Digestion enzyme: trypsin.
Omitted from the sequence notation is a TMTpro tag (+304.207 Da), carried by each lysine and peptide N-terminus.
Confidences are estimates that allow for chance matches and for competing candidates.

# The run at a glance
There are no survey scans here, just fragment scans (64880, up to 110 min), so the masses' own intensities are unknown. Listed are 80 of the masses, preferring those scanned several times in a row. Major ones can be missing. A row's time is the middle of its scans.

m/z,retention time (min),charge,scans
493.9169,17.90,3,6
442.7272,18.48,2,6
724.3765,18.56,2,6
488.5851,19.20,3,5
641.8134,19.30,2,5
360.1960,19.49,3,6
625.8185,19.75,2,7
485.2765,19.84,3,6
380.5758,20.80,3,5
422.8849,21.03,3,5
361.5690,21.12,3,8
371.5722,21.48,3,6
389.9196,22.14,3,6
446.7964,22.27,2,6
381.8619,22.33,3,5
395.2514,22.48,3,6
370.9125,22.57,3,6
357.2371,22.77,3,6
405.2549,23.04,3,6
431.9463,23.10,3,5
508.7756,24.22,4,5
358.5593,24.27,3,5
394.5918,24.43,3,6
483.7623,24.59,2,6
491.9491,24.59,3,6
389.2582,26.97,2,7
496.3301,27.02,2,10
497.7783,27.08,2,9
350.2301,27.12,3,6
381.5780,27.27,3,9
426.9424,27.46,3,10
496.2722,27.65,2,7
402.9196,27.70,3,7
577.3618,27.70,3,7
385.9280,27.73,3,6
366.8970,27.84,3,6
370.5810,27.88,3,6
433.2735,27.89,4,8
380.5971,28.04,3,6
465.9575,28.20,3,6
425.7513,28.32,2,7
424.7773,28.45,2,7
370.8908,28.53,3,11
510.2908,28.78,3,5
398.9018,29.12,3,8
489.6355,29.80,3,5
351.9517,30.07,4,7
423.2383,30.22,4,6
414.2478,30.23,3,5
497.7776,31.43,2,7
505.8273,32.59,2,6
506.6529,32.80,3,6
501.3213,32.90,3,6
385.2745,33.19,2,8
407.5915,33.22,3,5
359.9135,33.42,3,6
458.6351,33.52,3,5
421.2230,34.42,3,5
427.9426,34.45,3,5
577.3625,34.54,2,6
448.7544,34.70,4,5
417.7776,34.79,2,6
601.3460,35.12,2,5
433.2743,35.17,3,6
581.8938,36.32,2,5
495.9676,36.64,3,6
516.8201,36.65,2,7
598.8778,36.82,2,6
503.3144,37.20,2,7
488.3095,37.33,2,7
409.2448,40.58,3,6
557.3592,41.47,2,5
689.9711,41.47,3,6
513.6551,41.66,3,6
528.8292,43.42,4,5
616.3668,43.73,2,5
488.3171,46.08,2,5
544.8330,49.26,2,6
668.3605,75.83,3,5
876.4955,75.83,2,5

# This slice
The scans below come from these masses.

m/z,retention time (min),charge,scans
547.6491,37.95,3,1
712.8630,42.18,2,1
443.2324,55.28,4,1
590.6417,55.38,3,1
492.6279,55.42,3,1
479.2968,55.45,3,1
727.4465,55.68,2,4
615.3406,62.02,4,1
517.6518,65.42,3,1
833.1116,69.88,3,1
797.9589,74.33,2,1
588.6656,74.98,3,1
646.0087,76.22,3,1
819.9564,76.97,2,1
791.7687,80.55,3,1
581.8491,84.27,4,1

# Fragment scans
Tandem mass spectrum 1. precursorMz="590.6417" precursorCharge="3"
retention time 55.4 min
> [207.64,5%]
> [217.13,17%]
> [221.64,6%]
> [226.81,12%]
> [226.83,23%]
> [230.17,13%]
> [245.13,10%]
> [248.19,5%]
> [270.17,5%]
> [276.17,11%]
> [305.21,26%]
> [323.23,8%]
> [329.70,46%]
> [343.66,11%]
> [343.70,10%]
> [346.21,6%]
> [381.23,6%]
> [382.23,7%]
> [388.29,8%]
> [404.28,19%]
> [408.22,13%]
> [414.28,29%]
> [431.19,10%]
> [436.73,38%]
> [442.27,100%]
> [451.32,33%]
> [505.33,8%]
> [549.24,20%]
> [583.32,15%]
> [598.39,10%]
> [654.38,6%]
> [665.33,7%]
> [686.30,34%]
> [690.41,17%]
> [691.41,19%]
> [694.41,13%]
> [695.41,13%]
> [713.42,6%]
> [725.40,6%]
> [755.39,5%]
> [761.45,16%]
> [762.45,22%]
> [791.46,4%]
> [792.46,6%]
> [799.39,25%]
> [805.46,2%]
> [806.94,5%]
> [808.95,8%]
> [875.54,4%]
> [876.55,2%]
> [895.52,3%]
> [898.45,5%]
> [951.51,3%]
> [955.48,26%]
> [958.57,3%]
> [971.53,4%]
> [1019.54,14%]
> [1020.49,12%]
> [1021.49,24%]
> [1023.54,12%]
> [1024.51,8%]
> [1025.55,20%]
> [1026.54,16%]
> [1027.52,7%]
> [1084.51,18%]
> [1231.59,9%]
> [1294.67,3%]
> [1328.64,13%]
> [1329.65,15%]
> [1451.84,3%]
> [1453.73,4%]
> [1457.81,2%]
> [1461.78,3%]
Best match: HPFEGVLHNMER
Estimated probability: 0.99
Fragment annotation: 549.24 = y4, 686.30 = y5, 343.66 = y5++, 799.39 = y6, 898.45 = y7, 955.48 = y8, 1084.51 = y9, 1231.59 = y10, 1328.64 = y11, 442.27 = b1, 221.64 = b1++, 270.17 = b2++, 343.70 = b3++, 408.22 = b4++, 436.73 = b5++, 971.53 = b6, 414.28 = a1, 431.19 = int. PFEG, 305.21 = cleaved tag, 1329.65 = y11 13C

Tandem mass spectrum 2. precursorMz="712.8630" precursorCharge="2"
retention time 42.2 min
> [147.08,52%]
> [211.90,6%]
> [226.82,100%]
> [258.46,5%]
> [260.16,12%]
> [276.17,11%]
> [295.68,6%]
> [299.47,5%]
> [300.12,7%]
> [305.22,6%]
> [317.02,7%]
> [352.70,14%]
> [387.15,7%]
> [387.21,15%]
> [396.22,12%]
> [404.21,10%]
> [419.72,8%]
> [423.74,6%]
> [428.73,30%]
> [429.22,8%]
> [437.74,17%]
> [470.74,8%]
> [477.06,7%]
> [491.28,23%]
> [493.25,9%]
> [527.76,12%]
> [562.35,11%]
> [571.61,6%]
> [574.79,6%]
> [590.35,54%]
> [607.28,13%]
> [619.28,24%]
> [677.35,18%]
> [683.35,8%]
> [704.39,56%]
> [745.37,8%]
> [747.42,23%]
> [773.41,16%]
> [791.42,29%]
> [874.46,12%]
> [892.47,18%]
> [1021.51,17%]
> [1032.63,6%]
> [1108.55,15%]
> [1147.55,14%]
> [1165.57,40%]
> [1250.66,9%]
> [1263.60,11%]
Best match: EGVNSTESGLQ
Estimated probability: 0.99
Fragment annotation: 147.08 = y1, 260.16 = y2, 404.21 = y4, 491.28 = b2, 590.35 = b3, 704.39 = b4, 791.42 = b5, 892.47 = b6, 1021.51 = b7, 1108.55 = b8, 1165.57 = b9, 773.41 = b5-H2O, 874.46 = b6-H2O, 1147.55 = b9-H2O, 562.35 = a3, 305.22 = cleaved tag

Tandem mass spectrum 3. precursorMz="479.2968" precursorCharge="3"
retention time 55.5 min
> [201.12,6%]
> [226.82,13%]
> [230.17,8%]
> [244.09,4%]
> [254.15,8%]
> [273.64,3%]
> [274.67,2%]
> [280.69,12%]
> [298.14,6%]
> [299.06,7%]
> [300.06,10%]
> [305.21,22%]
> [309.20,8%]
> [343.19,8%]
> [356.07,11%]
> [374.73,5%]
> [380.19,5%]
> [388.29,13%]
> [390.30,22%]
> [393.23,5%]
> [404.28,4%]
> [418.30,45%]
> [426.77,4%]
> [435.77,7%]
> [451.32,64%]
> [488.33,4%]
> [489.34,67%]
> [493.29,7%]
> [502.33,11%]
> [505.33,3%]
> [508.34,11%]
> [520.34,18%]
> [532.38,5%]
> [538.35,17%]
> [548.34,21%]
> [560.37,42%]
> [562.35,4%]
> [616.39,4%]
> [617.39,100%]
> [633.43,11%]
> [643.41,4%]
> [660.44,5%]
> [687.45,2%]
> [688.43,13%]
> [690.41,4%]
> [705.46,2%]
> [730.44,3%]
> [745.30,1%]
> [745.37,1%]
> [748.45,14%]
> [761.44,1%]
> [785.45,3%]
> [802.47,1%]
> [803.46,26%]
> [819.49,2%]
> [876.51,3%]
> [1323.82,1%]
Best match: IAAGADIS(-h2o)K
Estimated probability: 0.85
Fragment annotation: 451.32 = y1, 520.34 = y2, 633.43 = y3, 748.45 = y4, 374.73 = y4++, 819.49 = y5, 876.51 = y6, 418.30 = b1, 489.34 = b2, 560.37 = b3, 617.39 = b4, 688.43 = b5, 803.46 = b6, 502.33 = y2-H2O, 730.44 = y4-H2O, 802.47 = y5-NH3, 785.45 = b6-H2O, 390.30 = a1, 532.38 = a3, 660.44 = a5, 244.09 = int. GAD, 298.14 = int. DIS(-h2o), 305.21 = cleaved tag

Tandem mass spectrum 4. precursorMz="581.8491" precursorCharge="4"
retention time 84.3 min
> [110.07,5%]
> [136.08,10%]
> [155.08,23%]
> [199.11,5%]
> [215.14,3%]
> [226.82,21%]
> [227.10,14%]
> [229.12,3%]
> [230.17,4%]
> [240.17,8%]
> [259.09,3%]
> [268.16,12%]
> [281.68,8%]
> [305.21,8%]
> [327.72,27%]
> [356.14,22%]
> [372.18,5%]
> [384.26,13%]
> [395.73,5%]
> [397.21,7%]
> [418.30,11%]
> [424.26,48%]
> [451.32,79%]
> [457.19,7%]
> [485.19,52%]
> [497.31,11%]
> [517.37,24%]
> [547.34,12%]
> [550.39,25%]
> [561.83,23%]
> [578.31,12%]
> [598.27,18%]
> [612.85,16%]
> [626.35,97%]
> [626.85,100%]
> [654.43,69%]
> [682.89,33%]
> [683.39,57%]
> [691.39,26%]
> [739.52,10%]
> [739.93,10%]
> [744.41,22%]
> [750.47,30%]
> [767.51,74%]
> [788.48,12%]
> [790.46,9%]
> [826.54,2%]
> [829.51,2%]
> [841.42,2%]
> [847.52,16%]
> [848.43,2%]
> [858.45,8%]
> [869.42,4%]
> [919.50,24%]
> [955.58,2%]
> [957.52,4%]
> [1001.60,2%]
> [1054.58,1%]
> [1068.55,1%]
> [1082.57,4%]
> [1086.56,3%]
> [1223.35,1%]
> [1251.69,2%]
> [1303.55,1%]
Best match: LVHIPEEELLPGLEK
Estimated probability: 0.99
Fragment annotation: 451.32 = y1, 750.47 = y4, 847.52 = y5, 424.26 = y5++, 418.30 = b1, 517.37 = b2, 654.43 = b3, 327.72 = b3++, 767.51 = b4, 384.26 = b4++, 497.31 = b6++, 561.83 = b7++, 1251.69 = b8, 626.35 = b8++, 682.89 = b9++, 281.68 = y2-H2O++, 829.51 = y5-H2O, 739.52 = a4, 155.08 = int. PG, 199.11 = int. PE-CO, 227.10 = int. PE, 259.09 = int. EE, 268.16 = int. LPG, 356.14 = int. PEE, 372.18 = int. EEL, 397.21 = int. PGLE, 485.19 = int. PEEE, 598.27 = int. PEEEL, 110.07 = imm. H, 305.21 = cleaved tag, 626.85 = b8++ 13C

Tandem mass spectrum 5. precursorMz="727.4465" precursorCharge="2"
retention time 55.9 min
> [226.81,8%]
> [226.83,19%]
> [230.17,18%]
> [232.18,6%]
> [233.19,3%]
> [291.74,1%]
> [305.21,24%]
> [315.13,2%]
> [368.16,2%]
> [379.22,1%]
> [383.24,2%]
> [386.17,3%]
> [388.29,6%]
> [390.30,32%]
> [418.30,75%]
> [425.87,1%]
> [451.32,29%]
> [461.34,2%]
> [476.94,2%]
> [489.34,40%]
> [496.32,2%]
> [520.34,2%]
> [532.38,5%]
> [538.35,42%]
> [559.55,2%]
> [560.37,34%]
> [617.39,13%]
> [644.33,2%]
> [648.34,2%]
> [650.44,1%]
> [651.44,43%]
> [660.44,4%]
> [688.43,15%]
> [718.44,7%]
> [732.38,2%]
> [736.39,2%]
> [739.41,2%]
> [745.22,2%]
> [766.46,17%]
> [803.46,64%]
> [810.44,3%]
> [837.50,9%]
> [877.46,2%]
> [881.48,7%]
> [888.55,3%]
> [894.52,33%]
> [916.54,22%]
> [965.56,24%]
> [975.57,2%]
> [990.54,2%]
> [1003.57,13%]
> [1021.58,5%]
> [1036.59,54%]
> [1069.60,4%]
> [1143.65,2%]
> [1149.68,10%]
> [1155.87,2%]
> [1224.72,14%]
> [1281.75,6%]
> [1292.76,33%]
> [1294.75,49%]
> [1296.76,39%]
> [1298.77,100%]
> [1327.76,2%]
Against scan 3, this peptide measures about 18.01 Da heavier. Shared peaks include scan 3's b1, b2, b3, b4, b5, b6 and y1. Shifted by that mass: that scan's y2 to 538.35, y3 to 651.44, y4 to 766.46, y5 to 837.50, y6 to 894.52.
Best match: IAAGADISK
Estimated probability: 0.99
Fragment annotation: 451.32 = y1, 538.35 = y2, 651.44 = y3, 766.46 = y4, 837.50 = y5, 894.52 = y6, 965.56 = y7, 1036.59 = y8, 418.30 = b1, 489.34 = b2, 560.37 = b3, 617.39 = b4, 688.43 = b5, 803.46 = b6, 916.54 = b7, 1003.57 = b8, 520.34 = y2-H2O, 390.30 = a1, 461.34 = a2, 532.38 = a3, 660.44 = a5, 888.55 = a7, 975.57 = a8, 718.44 = precursor-H2O++, 315.13 = int. AGAD, 305.21 = cleaved tag

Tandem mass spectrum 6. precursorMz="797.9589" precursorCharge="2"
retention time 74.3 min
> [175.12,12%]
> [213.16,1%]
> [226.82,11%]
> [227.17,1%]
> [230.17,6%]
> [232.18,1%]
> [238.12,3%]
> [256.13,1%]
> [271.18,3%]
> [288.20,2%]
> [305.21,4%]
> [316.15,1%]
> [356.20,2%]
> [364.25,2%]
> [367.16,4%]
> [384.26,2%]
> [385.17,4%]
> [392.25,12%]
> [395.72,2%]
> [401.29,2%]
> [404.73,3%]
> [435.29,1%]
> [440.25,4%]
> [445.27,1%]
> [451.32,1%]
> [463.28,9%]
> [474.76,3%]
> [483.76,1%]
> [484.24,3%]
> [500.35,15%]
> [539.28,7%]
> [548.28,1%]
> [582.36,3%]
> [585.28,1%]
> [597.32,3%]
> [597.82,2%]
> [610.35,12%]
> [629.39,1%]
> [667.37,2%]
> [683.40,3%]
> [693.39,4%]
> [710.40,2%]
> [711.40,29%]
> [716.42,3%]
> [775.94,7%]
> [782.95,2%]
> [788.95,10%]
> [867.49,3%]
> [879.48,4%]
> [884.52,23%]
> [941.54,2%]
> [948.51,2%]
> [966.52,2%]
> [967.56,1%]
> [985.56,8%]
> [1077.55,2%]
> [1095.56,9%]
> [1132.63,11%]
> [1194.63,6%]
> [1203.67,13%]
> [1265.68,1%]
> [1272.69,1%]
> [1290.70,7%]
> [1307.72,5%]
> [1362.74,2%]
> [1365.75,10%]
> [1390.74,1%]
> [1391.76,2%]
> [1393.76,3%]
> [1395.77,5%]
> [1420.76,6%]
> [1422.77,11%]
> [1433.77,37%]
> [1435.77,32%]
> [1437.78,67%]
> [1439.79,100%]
Best match: SAFTPASEVLLR
Estimated probability: 0.99
Fragment annotation: 175.12 = y1, 288.20 = y2, 401.29 = y3, 500.35 = y4, 629.39 = y5, 716.42 = y6, 884.52 = y8, 985.56 = y9, 1132.63 = y10, 1203.67 = y11, 392.25 = b1, 463.28 = b2, 610.35 = b3, 711.40 = b4, 879.48 = b6, 966.52 = b7, 1095.56 = b8, 1194.63 = b9, 1307.72 = b10, 271.18 = y2-NH3, 384.26 = y3-NH3, 867.49 = y8-NH3, 967.56 = y9-H2O, 445.27 = b2-H2O, 693.39 = b4-H2O, 948.51 = b7-H2O, 1077.55 = b8-H2O, 364.25 = a1, 435.29 = a2, 582.36 = a3, 683.40 = a4, 788.95 = precursor-H2O++, 238.12 = int. PAS-H2O, 256.13 = int. PAS, 316.15 = int. SEV, 385.17 = int. PASE, 484.24 = int. PASEV, 597.32 = int. PASEVL, 305.21 = cleaved tag

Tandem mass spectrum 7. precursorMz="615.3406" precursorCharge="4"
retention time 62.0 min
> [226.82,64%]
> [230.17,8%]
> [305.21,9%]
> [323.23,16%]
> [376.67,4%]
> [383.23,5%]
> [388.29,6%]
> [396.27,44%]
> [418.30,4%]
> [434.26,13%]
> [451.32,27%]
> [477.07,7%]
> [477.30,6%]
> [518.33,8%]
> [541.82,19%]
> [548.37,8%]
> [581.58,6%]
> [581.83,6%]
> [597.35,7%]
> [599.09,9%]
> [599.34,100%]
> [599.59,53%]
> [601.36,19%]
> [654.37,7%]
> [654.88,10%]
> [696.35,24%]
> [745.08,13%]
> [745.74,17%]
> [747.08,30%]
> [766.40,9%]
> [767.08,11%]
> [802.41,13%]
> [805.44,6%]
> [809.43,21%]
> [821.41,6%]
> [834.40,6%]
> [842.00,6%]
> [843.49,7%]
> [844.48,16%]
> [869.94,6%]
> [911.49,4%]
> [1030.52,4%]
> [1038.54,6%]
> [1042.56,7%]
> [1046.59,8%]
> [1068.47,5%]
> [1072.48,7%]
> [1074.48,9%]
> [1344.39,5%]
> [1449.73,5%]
Best match: not identified

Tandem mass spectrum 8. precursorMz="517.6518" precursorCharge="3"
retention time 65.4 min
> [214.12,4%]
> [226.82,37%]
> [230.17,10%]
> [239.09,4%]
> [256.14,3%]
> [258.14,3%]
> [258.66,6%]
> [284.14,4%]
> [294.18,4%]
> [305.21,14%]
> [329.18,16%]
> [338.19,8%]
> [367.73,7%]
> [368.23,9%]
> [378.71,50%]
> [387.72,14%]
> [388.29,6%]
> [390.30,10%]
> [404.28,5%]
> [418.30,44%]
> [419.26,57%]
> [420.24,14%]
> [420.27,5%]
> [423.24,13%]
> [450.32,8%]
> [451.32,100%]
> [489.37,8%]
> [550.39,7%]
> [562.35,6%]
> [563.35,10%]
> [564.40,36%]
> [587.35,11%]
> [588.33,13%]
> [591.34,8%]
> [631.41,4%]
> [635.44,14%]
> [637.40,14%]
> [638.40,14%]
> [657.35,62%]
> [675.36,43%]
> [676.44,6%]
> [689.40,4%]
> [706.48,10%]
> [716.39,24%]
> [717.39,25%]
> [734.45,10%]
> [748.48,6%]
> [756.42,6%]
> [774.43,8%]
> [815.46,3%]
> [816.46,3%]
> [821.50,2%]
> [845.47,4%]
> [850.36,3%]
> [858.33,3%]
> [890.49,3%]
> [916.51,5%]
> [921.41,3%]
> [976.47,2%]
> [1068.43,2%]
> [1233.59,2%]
Best match: DPASVAAAIK
Estimated probability: 0.99
Fragment annotation: 451.32 = y1, 564.40 = y2, 635.44 = y3, 706.48 = y4, 420.24 = b1, 588.33 = b3, 675.36 = b4, 774.43 = b5, 845.47 = b6, 916.51 = b7, 657.35 = b4-H2O, 756.42 = b5-H2O, 214.12 = int. AAA, 258.14 = int. ASV, 329.18 = int. ASVA, 305.21 = cleaved tag
Probable second peptide in the scan: NPAEVPWK [z=3] - 587.35 = b3, 637.40 = y2, 716.39 = b4, 734.45 = y3, 815.46 = b5

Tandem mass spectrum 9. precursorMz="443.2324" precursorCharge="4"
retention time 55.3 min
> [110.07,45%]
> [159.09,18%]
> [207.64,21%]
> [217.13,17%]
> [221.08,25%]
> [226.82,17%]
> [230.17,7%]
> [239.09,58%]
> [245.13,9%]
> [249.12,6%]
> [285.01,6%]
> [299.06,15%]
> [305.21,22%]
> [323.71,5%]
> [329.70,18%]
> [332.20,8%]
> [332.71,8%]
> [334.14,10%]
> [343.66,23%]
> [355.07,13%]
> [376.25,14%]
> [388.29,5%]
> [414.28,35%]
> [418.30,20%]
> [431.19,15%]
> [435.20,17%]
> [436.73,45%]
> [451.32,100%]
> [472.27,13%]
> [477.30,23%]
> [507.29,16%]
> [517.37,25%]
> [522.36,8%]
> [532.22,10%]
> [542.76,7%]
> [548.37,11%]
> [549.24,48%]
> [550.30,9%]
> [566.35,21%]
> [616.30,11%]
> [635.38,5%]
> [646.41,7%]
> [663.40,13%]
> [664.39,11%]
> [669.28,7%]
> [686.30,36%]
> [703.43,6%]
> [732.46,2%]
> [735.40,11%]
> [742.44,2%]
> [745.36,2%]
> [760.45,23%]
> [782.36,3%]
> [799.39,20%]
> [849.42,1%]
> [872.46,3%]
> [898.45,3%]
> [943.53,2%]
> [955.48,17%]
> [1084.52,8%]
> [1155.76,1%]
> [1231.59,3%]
The same neutral mass as scan 1, at another charge and at about the same time. Shared peaks include that scan's y4, y5, y5++, y6, y7, y8, y9 and y10.
Best match: HPFEGVLHNMER
Estimated probability: 0.99
Fragment annotation: 435.20 = y3, 549.24 = y4, 686.30 = y5, 343.66 = y5++, 799.39 = y6, 898.45 = y7, 955.48 = y8, 1084.52 = y9, 542.76 = y9++, 1231.59 = y10, 616.30 = y10++, 872.46 = b5, 436.73 = b5++, 532.22 = y4-NH3, 669.28 = y5-NH3, 782.36 = y6-NH3, 414.28 = a1, 334.14 = int. FEG, 431.19 = int. PFEG, 110.07 = imm. H, 305.21 = cleaved tag

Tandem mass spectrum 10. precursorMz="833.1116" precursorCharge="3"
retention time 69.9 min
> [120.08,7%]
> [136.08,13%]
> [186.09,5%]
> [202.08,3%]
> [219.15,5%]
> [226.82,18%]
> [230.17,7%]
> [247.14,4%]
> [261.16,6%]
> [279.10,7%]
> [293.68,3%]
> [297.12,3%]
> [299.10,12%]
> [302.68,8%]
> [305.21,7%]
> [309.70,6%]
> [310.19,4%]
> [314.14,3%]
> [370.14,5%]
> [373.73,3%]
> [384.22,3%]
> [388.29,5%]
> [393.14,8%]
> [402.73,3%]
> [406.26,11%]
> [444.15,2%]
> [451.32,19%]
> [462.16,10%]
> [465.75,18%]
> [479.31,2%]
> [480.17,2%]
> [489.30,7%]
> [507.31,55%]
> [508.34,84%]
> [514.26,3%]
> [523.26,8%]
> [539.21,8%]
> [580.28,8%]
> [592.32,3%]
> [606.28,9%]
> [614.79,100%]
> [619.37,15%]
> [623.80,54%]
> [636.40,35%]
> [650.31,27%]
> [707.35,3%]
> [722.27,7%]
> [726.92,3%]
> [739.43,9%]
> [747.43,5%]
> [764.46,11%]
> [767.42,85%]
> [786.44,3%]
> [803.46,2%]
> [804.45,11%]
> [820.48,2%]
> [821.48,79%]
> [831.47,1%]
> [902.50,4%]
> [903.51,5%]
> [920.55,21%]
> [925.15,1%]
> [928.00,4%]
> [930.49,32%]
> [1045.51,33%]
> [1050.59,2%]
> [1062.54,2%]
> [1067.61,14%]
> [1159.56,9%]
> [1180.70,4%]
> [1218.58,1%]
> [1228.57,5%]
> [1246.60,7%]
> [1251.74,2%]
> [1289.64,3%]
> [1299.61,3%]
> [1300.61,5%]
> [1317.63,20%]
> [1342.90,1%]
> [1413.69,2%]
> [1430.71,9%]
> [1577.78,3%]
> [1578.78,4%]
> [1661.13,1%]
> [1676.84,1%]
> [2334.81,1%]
Best match: TTPYYDNSALFVGQQGK
Estimated probability: 0.99
Fragment annotation: 451.32 = y1, 508.34 = y2, 636.40 = y3, 764.46 = y4, 821.48 = y5, 920.55 = y6, 1067.61 = y7, 1180.70 = y8, 1251.74 = y9, 406.26 = b1, 507.31 = b2, 767.42 = b4, 930.49 = b5, 1045.51 = b6, 1159.56 = b7, 1246.60 = b8, 1317.63 = b9, 1430.71 = b10, 1577.78 = b11, 1676.84 = b12, 619.37 = y3-NH3, 310.19 = y3-NH3++, 747.43 = y4-NH3, 804.45 = y5-NH3, 402.73 = y5-NH3++, 903.51 = y6-NH3, 1050.59 = y7-NH3, 489.30 = b2-H2O, 1228.57 = b8-H2O, 1299.61 = b9-H2O, 1413.69 = b10-NH3, 479.31 = a2, 739.43 = a4, 902.50 = a5, 1289.64 = a9, 186.09 = int. GQ, 202.08 = int. NS, 219.15 = int. FV-CO, 247.14 = int. FV, 261.16 = int. LF, 279.10 = int. YD, 314.14 = int. GQQ, 393.14 = int. YDN, 480.17 = int. YDNS, 539.21 = int. PYYD, 120.08 = imm. F, 136.08 = imm. Y, 305.21 = cleaved tag, 1300.61 = b9-H2O 13C, 1578.78 = b11 13C

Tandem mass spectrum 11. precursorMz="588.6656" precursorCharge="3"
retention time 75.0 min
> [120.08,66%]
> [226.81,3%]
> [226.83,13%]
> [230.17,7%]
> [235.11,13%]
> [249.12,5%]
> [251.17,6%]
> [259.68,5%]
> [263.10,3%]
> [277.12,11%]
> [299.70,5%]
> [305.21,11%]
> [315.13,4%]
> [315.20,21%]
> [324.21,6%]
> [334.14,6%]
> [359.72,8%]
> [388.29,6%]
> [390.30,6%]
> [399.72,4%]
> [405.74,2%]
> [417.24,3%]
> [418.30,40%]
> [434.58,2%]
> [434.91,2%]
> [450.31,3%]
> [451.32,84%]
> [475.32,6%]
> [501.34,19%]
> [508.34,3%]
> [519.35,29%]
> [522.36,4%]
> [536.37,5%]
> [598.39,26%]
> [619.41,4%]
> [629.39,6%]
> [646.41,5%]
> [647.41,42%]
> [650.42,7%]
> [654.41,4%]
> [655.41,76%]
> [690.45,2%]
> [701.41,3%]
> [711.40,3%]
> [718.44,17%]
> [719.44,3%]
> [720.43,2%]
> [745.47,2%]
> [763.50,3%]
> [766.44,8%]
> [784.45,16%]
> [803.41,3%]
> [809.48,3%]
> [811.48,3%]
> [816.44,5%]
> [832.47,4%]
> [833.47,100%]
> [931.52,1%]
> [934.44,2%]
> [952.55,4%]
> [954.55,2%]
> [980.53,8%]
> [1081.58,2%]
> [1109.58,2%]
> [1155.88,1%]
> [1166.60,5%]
Best match: LTQADFEGFK
Estimated probability: 0.99
Fragment annotation: 451.32 = y1, 598.39 = y2, 299.70 = y2++, 655.41 = y3, 784.45 = y4, 931.52 = y5, 418.30 = b1, 519.35 = b2, 647.41 = b3, 718.44 = b4, 833.47 = b5, 980.53 = b6, 1109.58 = b7, 1166.60 = b8, 766.44 = y4-H2O, 501.34 = b2-H2O, 629.39 = b3-H2O, 701.41 = b4-NH3, 816.44 = b5-NH3, 390.30 = a1, 619.41 = a3, 690.45 = a4, 952.55 = a6, 1081.58 = a7, 235.11 = int. DF-CO, 249.12 = int. FE-CO, 263.10 = int. DF, 277.12 = int. FE, 315.13 = int. QAD, 334.14 = int. ADF, 120.08 = imm. F, 305.21 = cleaved tag

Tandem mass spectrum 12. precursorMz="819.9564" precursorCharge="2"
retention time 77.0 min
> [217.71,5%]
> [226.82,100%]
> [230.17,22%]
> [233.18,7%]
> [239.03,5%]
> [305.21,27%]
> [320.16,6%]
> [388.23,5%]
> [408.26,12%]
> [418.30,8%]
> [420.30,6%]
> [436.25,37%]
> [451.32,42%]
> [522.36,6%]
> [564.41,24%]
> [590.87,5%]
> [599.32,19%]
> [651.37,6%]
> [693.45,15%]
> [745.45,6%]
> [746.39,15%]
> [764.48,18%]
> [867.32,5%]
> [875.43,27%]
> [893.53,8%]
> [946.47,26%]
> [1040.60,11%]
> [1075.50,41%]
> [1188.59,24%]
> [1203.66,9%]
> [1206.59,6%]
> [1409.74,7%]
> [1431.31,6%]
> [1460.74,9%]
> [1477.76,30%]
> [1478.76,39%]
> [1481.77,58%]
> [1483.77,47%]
Best match: MYFEAELK
Estimated probability: 0.99
Fragment annotation: 451.32 = y1, 564.41 = y2, 693.45 = y3, 764.48 = y4, 893.53 = y5, 1040.60 = y6, 1203.66 = y7, 436.25 = b1, 599.32 = b2, 746.39 = b3, 875.43 = b4, 946.47 = b5, 1075.50 = b6, 1188.59 = b7, 408.26 = a1, 305.21 = cleaved tag

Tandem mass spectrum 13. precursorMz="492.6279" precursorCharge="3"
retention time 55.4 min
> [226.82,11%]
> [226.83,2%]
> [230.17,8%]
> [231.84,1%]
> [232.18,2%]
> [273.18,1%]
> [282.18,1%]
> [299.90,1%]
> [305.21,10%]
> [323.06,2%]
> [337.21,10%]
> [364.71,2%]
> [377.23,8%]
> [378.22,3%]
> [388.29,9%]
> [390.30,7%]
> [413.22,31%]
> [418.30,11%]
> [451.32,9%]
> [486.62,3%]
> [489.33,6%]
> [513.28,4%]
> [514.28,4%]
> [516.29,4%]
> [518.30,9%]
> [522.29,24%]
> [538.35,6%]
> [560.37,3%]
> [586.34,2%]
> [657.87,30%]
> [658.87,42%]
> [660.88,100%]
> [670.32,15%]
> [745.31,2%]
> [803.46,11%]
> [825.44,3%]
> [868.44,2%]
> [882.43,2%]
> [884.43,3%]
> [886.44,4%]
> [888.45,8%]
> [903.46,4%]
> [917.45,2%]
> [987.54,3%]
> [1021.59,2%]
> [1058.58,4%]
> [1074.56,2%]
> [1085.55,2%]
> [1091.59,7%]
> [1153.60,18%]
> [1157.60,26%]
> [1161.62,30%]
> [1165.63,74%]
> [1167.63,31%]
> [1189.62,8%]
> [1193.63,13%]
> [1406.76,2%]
Best match: IAAGADISK, carrying a sodium ion in place of a proton (+21.982 Da) at an undetermined site
Estimated probability: 0.40
Fragment annotation: 451.32 = y1, 538.35 = y2, 987.54 = y7, 1058.58 = y8, 418.30 = b1, 489.33 = b2, 560.37 = b3, 825.44 = b6, 390.30 = a1, 486.62 = precursor-H2O+++, 305.21 = cleaved tag

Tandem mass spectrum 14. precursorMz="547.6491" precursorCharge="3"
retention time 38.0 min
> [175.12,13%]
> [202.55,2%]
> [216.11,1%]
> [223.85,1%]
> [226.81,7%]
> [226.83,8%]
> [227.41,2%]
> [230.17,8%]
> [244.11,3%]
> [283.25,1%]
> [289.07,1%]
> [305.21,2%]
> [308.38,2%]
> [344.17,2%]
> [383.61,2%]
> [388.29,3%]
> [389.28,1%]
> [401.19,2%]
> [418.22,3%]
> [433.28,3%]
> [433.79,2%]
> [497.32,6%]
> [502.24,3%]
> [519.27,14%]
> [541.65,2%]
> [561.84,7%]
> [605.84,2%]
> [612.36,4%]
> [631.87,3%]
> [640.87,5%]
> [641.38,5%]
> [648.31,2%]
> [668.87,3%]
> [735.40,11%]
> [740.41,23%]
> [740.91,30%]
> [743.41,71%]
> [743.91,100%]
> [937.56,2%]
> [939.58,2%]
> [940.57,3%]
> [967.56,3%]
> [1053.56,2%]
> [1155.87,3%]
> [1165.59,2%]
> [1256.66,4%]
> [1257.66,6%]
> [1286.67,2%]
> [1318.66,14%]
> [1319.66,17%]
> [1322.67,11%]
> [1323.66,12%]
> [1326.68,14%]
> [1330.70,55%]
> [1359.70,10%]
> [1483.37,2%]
Best match: QKQETGWR
Estimated probability: 0.90
Fragment annotation: 175.12 = y1, 418.22 = y3, 519.27 = y4, 648.31 = y5, 497.32 = b3++, 561.84 = b4++, 612.36 = b5++, 640.87 = b6++, 344.17 = y2-NH3, 401.19 = y3-NH3, 502.24 = y4-NH3, 631.87 = b6-H2O++, 541.65 = precursor-H2O+++, 305.21 = cleaved tag, 641.38 = b6++ 13C

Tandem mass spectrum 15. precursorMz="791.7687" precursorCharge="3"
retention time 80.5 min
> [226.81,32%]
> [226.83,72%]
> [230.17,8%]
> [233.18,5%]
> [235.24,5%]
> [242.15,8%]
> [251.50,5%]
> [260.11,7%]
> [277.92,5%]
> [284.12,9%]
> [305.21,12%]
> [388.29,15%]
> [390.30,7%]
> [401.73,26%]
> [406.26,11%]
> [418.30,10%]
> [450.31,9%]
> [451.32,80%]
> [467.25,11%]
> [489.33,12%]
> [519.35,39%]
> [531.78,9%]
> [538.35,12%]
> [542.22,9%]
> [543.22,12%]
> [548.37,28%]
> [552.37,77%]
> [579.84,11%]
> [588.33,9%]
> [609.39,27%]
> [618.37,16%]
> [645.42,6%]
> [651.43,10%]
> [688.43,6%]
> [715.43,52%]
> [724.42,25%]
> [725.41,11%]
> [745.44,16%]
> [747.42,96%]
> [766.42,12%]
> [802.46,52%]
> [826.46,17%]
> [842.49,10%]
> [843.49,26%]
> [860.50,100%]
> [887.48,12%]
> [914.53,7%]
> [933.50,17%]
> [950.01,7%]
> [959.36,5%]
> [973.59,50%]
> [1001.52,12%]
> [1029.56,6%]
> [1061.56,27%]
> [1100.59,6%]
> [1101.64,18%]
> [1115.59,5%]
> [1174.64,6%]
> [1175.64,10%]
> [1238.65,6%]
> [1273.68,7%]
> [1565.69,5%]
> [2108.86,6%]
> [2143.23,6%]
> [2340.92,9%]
Best match: TLPEGMQIVVNYDGTK
Estimated probability: 0.99
Fragment annotation: 451.32 = y1, 552.37 = y2, 609.39 = y3, 724.42 = y4, 887.48 = y5, 1001.52 = y6, 1100.59 = y7, 406.26 = b1, 519.35 = b2, 745.44 = b4, 802.46 = b5, 933.50 = b6, 1061.56 = b7, 1174.64 = b8, 284.12 = int. PEG, 543.22 = int. PEGMQ, 305.21 = cleaved tag

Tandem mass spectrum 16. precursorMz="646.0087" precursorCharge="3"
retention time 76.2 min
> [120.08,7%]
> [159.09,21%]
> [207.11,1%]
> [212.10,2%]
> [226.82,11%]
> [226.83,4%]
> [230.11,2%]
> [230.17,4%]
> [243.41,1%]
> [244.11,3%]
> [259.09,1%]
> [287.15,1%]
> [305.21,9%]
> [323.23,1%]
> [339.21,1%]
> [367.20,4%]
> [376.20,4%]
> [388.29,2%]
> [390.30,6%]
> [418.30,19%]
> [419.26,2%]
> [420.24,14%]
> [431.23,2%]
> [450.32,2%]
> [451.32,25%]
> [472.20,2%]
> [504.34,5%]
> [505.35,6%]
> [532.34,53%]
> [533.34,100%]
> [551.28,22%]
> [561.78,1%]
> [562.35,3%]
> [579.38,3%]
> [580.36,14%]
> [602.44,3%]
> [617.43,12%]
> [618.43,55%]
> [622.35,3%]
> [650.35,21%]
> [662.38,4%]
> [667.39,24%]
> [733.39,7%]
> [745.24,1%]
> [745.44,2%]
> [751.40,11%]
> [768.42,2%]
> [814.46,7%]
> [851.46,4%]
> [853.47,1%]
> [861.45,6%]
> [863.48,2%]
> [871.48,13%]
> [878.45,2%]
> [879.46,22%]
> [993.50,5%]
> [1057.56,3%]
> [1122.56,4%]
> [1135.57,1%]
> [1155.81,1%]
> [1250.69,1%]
Best match: N(deam)MVTQWGFSEK
Estimated probability: 0.99
Fragment annotation: 451.32 = y1, 580.36 = y2, 667.39 = y3, 814.46 = y4, 871.48 = y5, 1057.56 = y6, 420.24 = b1, 551.28 = b2, 650.35 = b3, 751.40 = b4, 879.46 = b5, 1122.56 = b7, 562.35 = y2-H2O, 853.47 = y5-H2O, 733.39 = b4-H2O, 861.45 = b5-H2O, 622.35 = a3, 851.46 = a5, 120.08 = imm. F, 159.09 = imm. W, 305.21 = cleaved tag

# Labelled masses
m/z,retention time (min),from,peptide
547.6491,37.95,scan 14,QKQETGWR
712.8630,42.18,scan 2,EGVNSTESGLQ
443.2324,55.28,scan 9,HPFEGVLHNMER
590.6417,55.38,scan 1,HPFEGVLHNMER
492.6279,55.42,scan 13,"IAAGADISK, carrying a sodium ion in place of a proton (+21.982 Da) at an undetermined site (only a guess)"
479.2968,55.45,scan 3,IAAGADIS(-h2o)K
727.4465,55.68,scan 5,IAAGADISK
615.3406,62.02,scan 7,not assigned
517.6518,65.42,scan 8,DPASVAAAIK
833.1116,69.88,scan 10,TTPYYDNSALFVGQQGK
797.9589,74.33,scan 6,SAFTPASEVLLR
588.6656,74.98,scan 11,LTQADFEGFK
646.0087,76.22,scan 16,N(deam)MVTQWGFSEK
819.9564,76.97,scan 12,MYFEAELK
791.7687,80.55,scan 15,TLPEGMQIVVNYDGTK
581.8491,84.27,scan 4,LVHIPEEELLPGLEK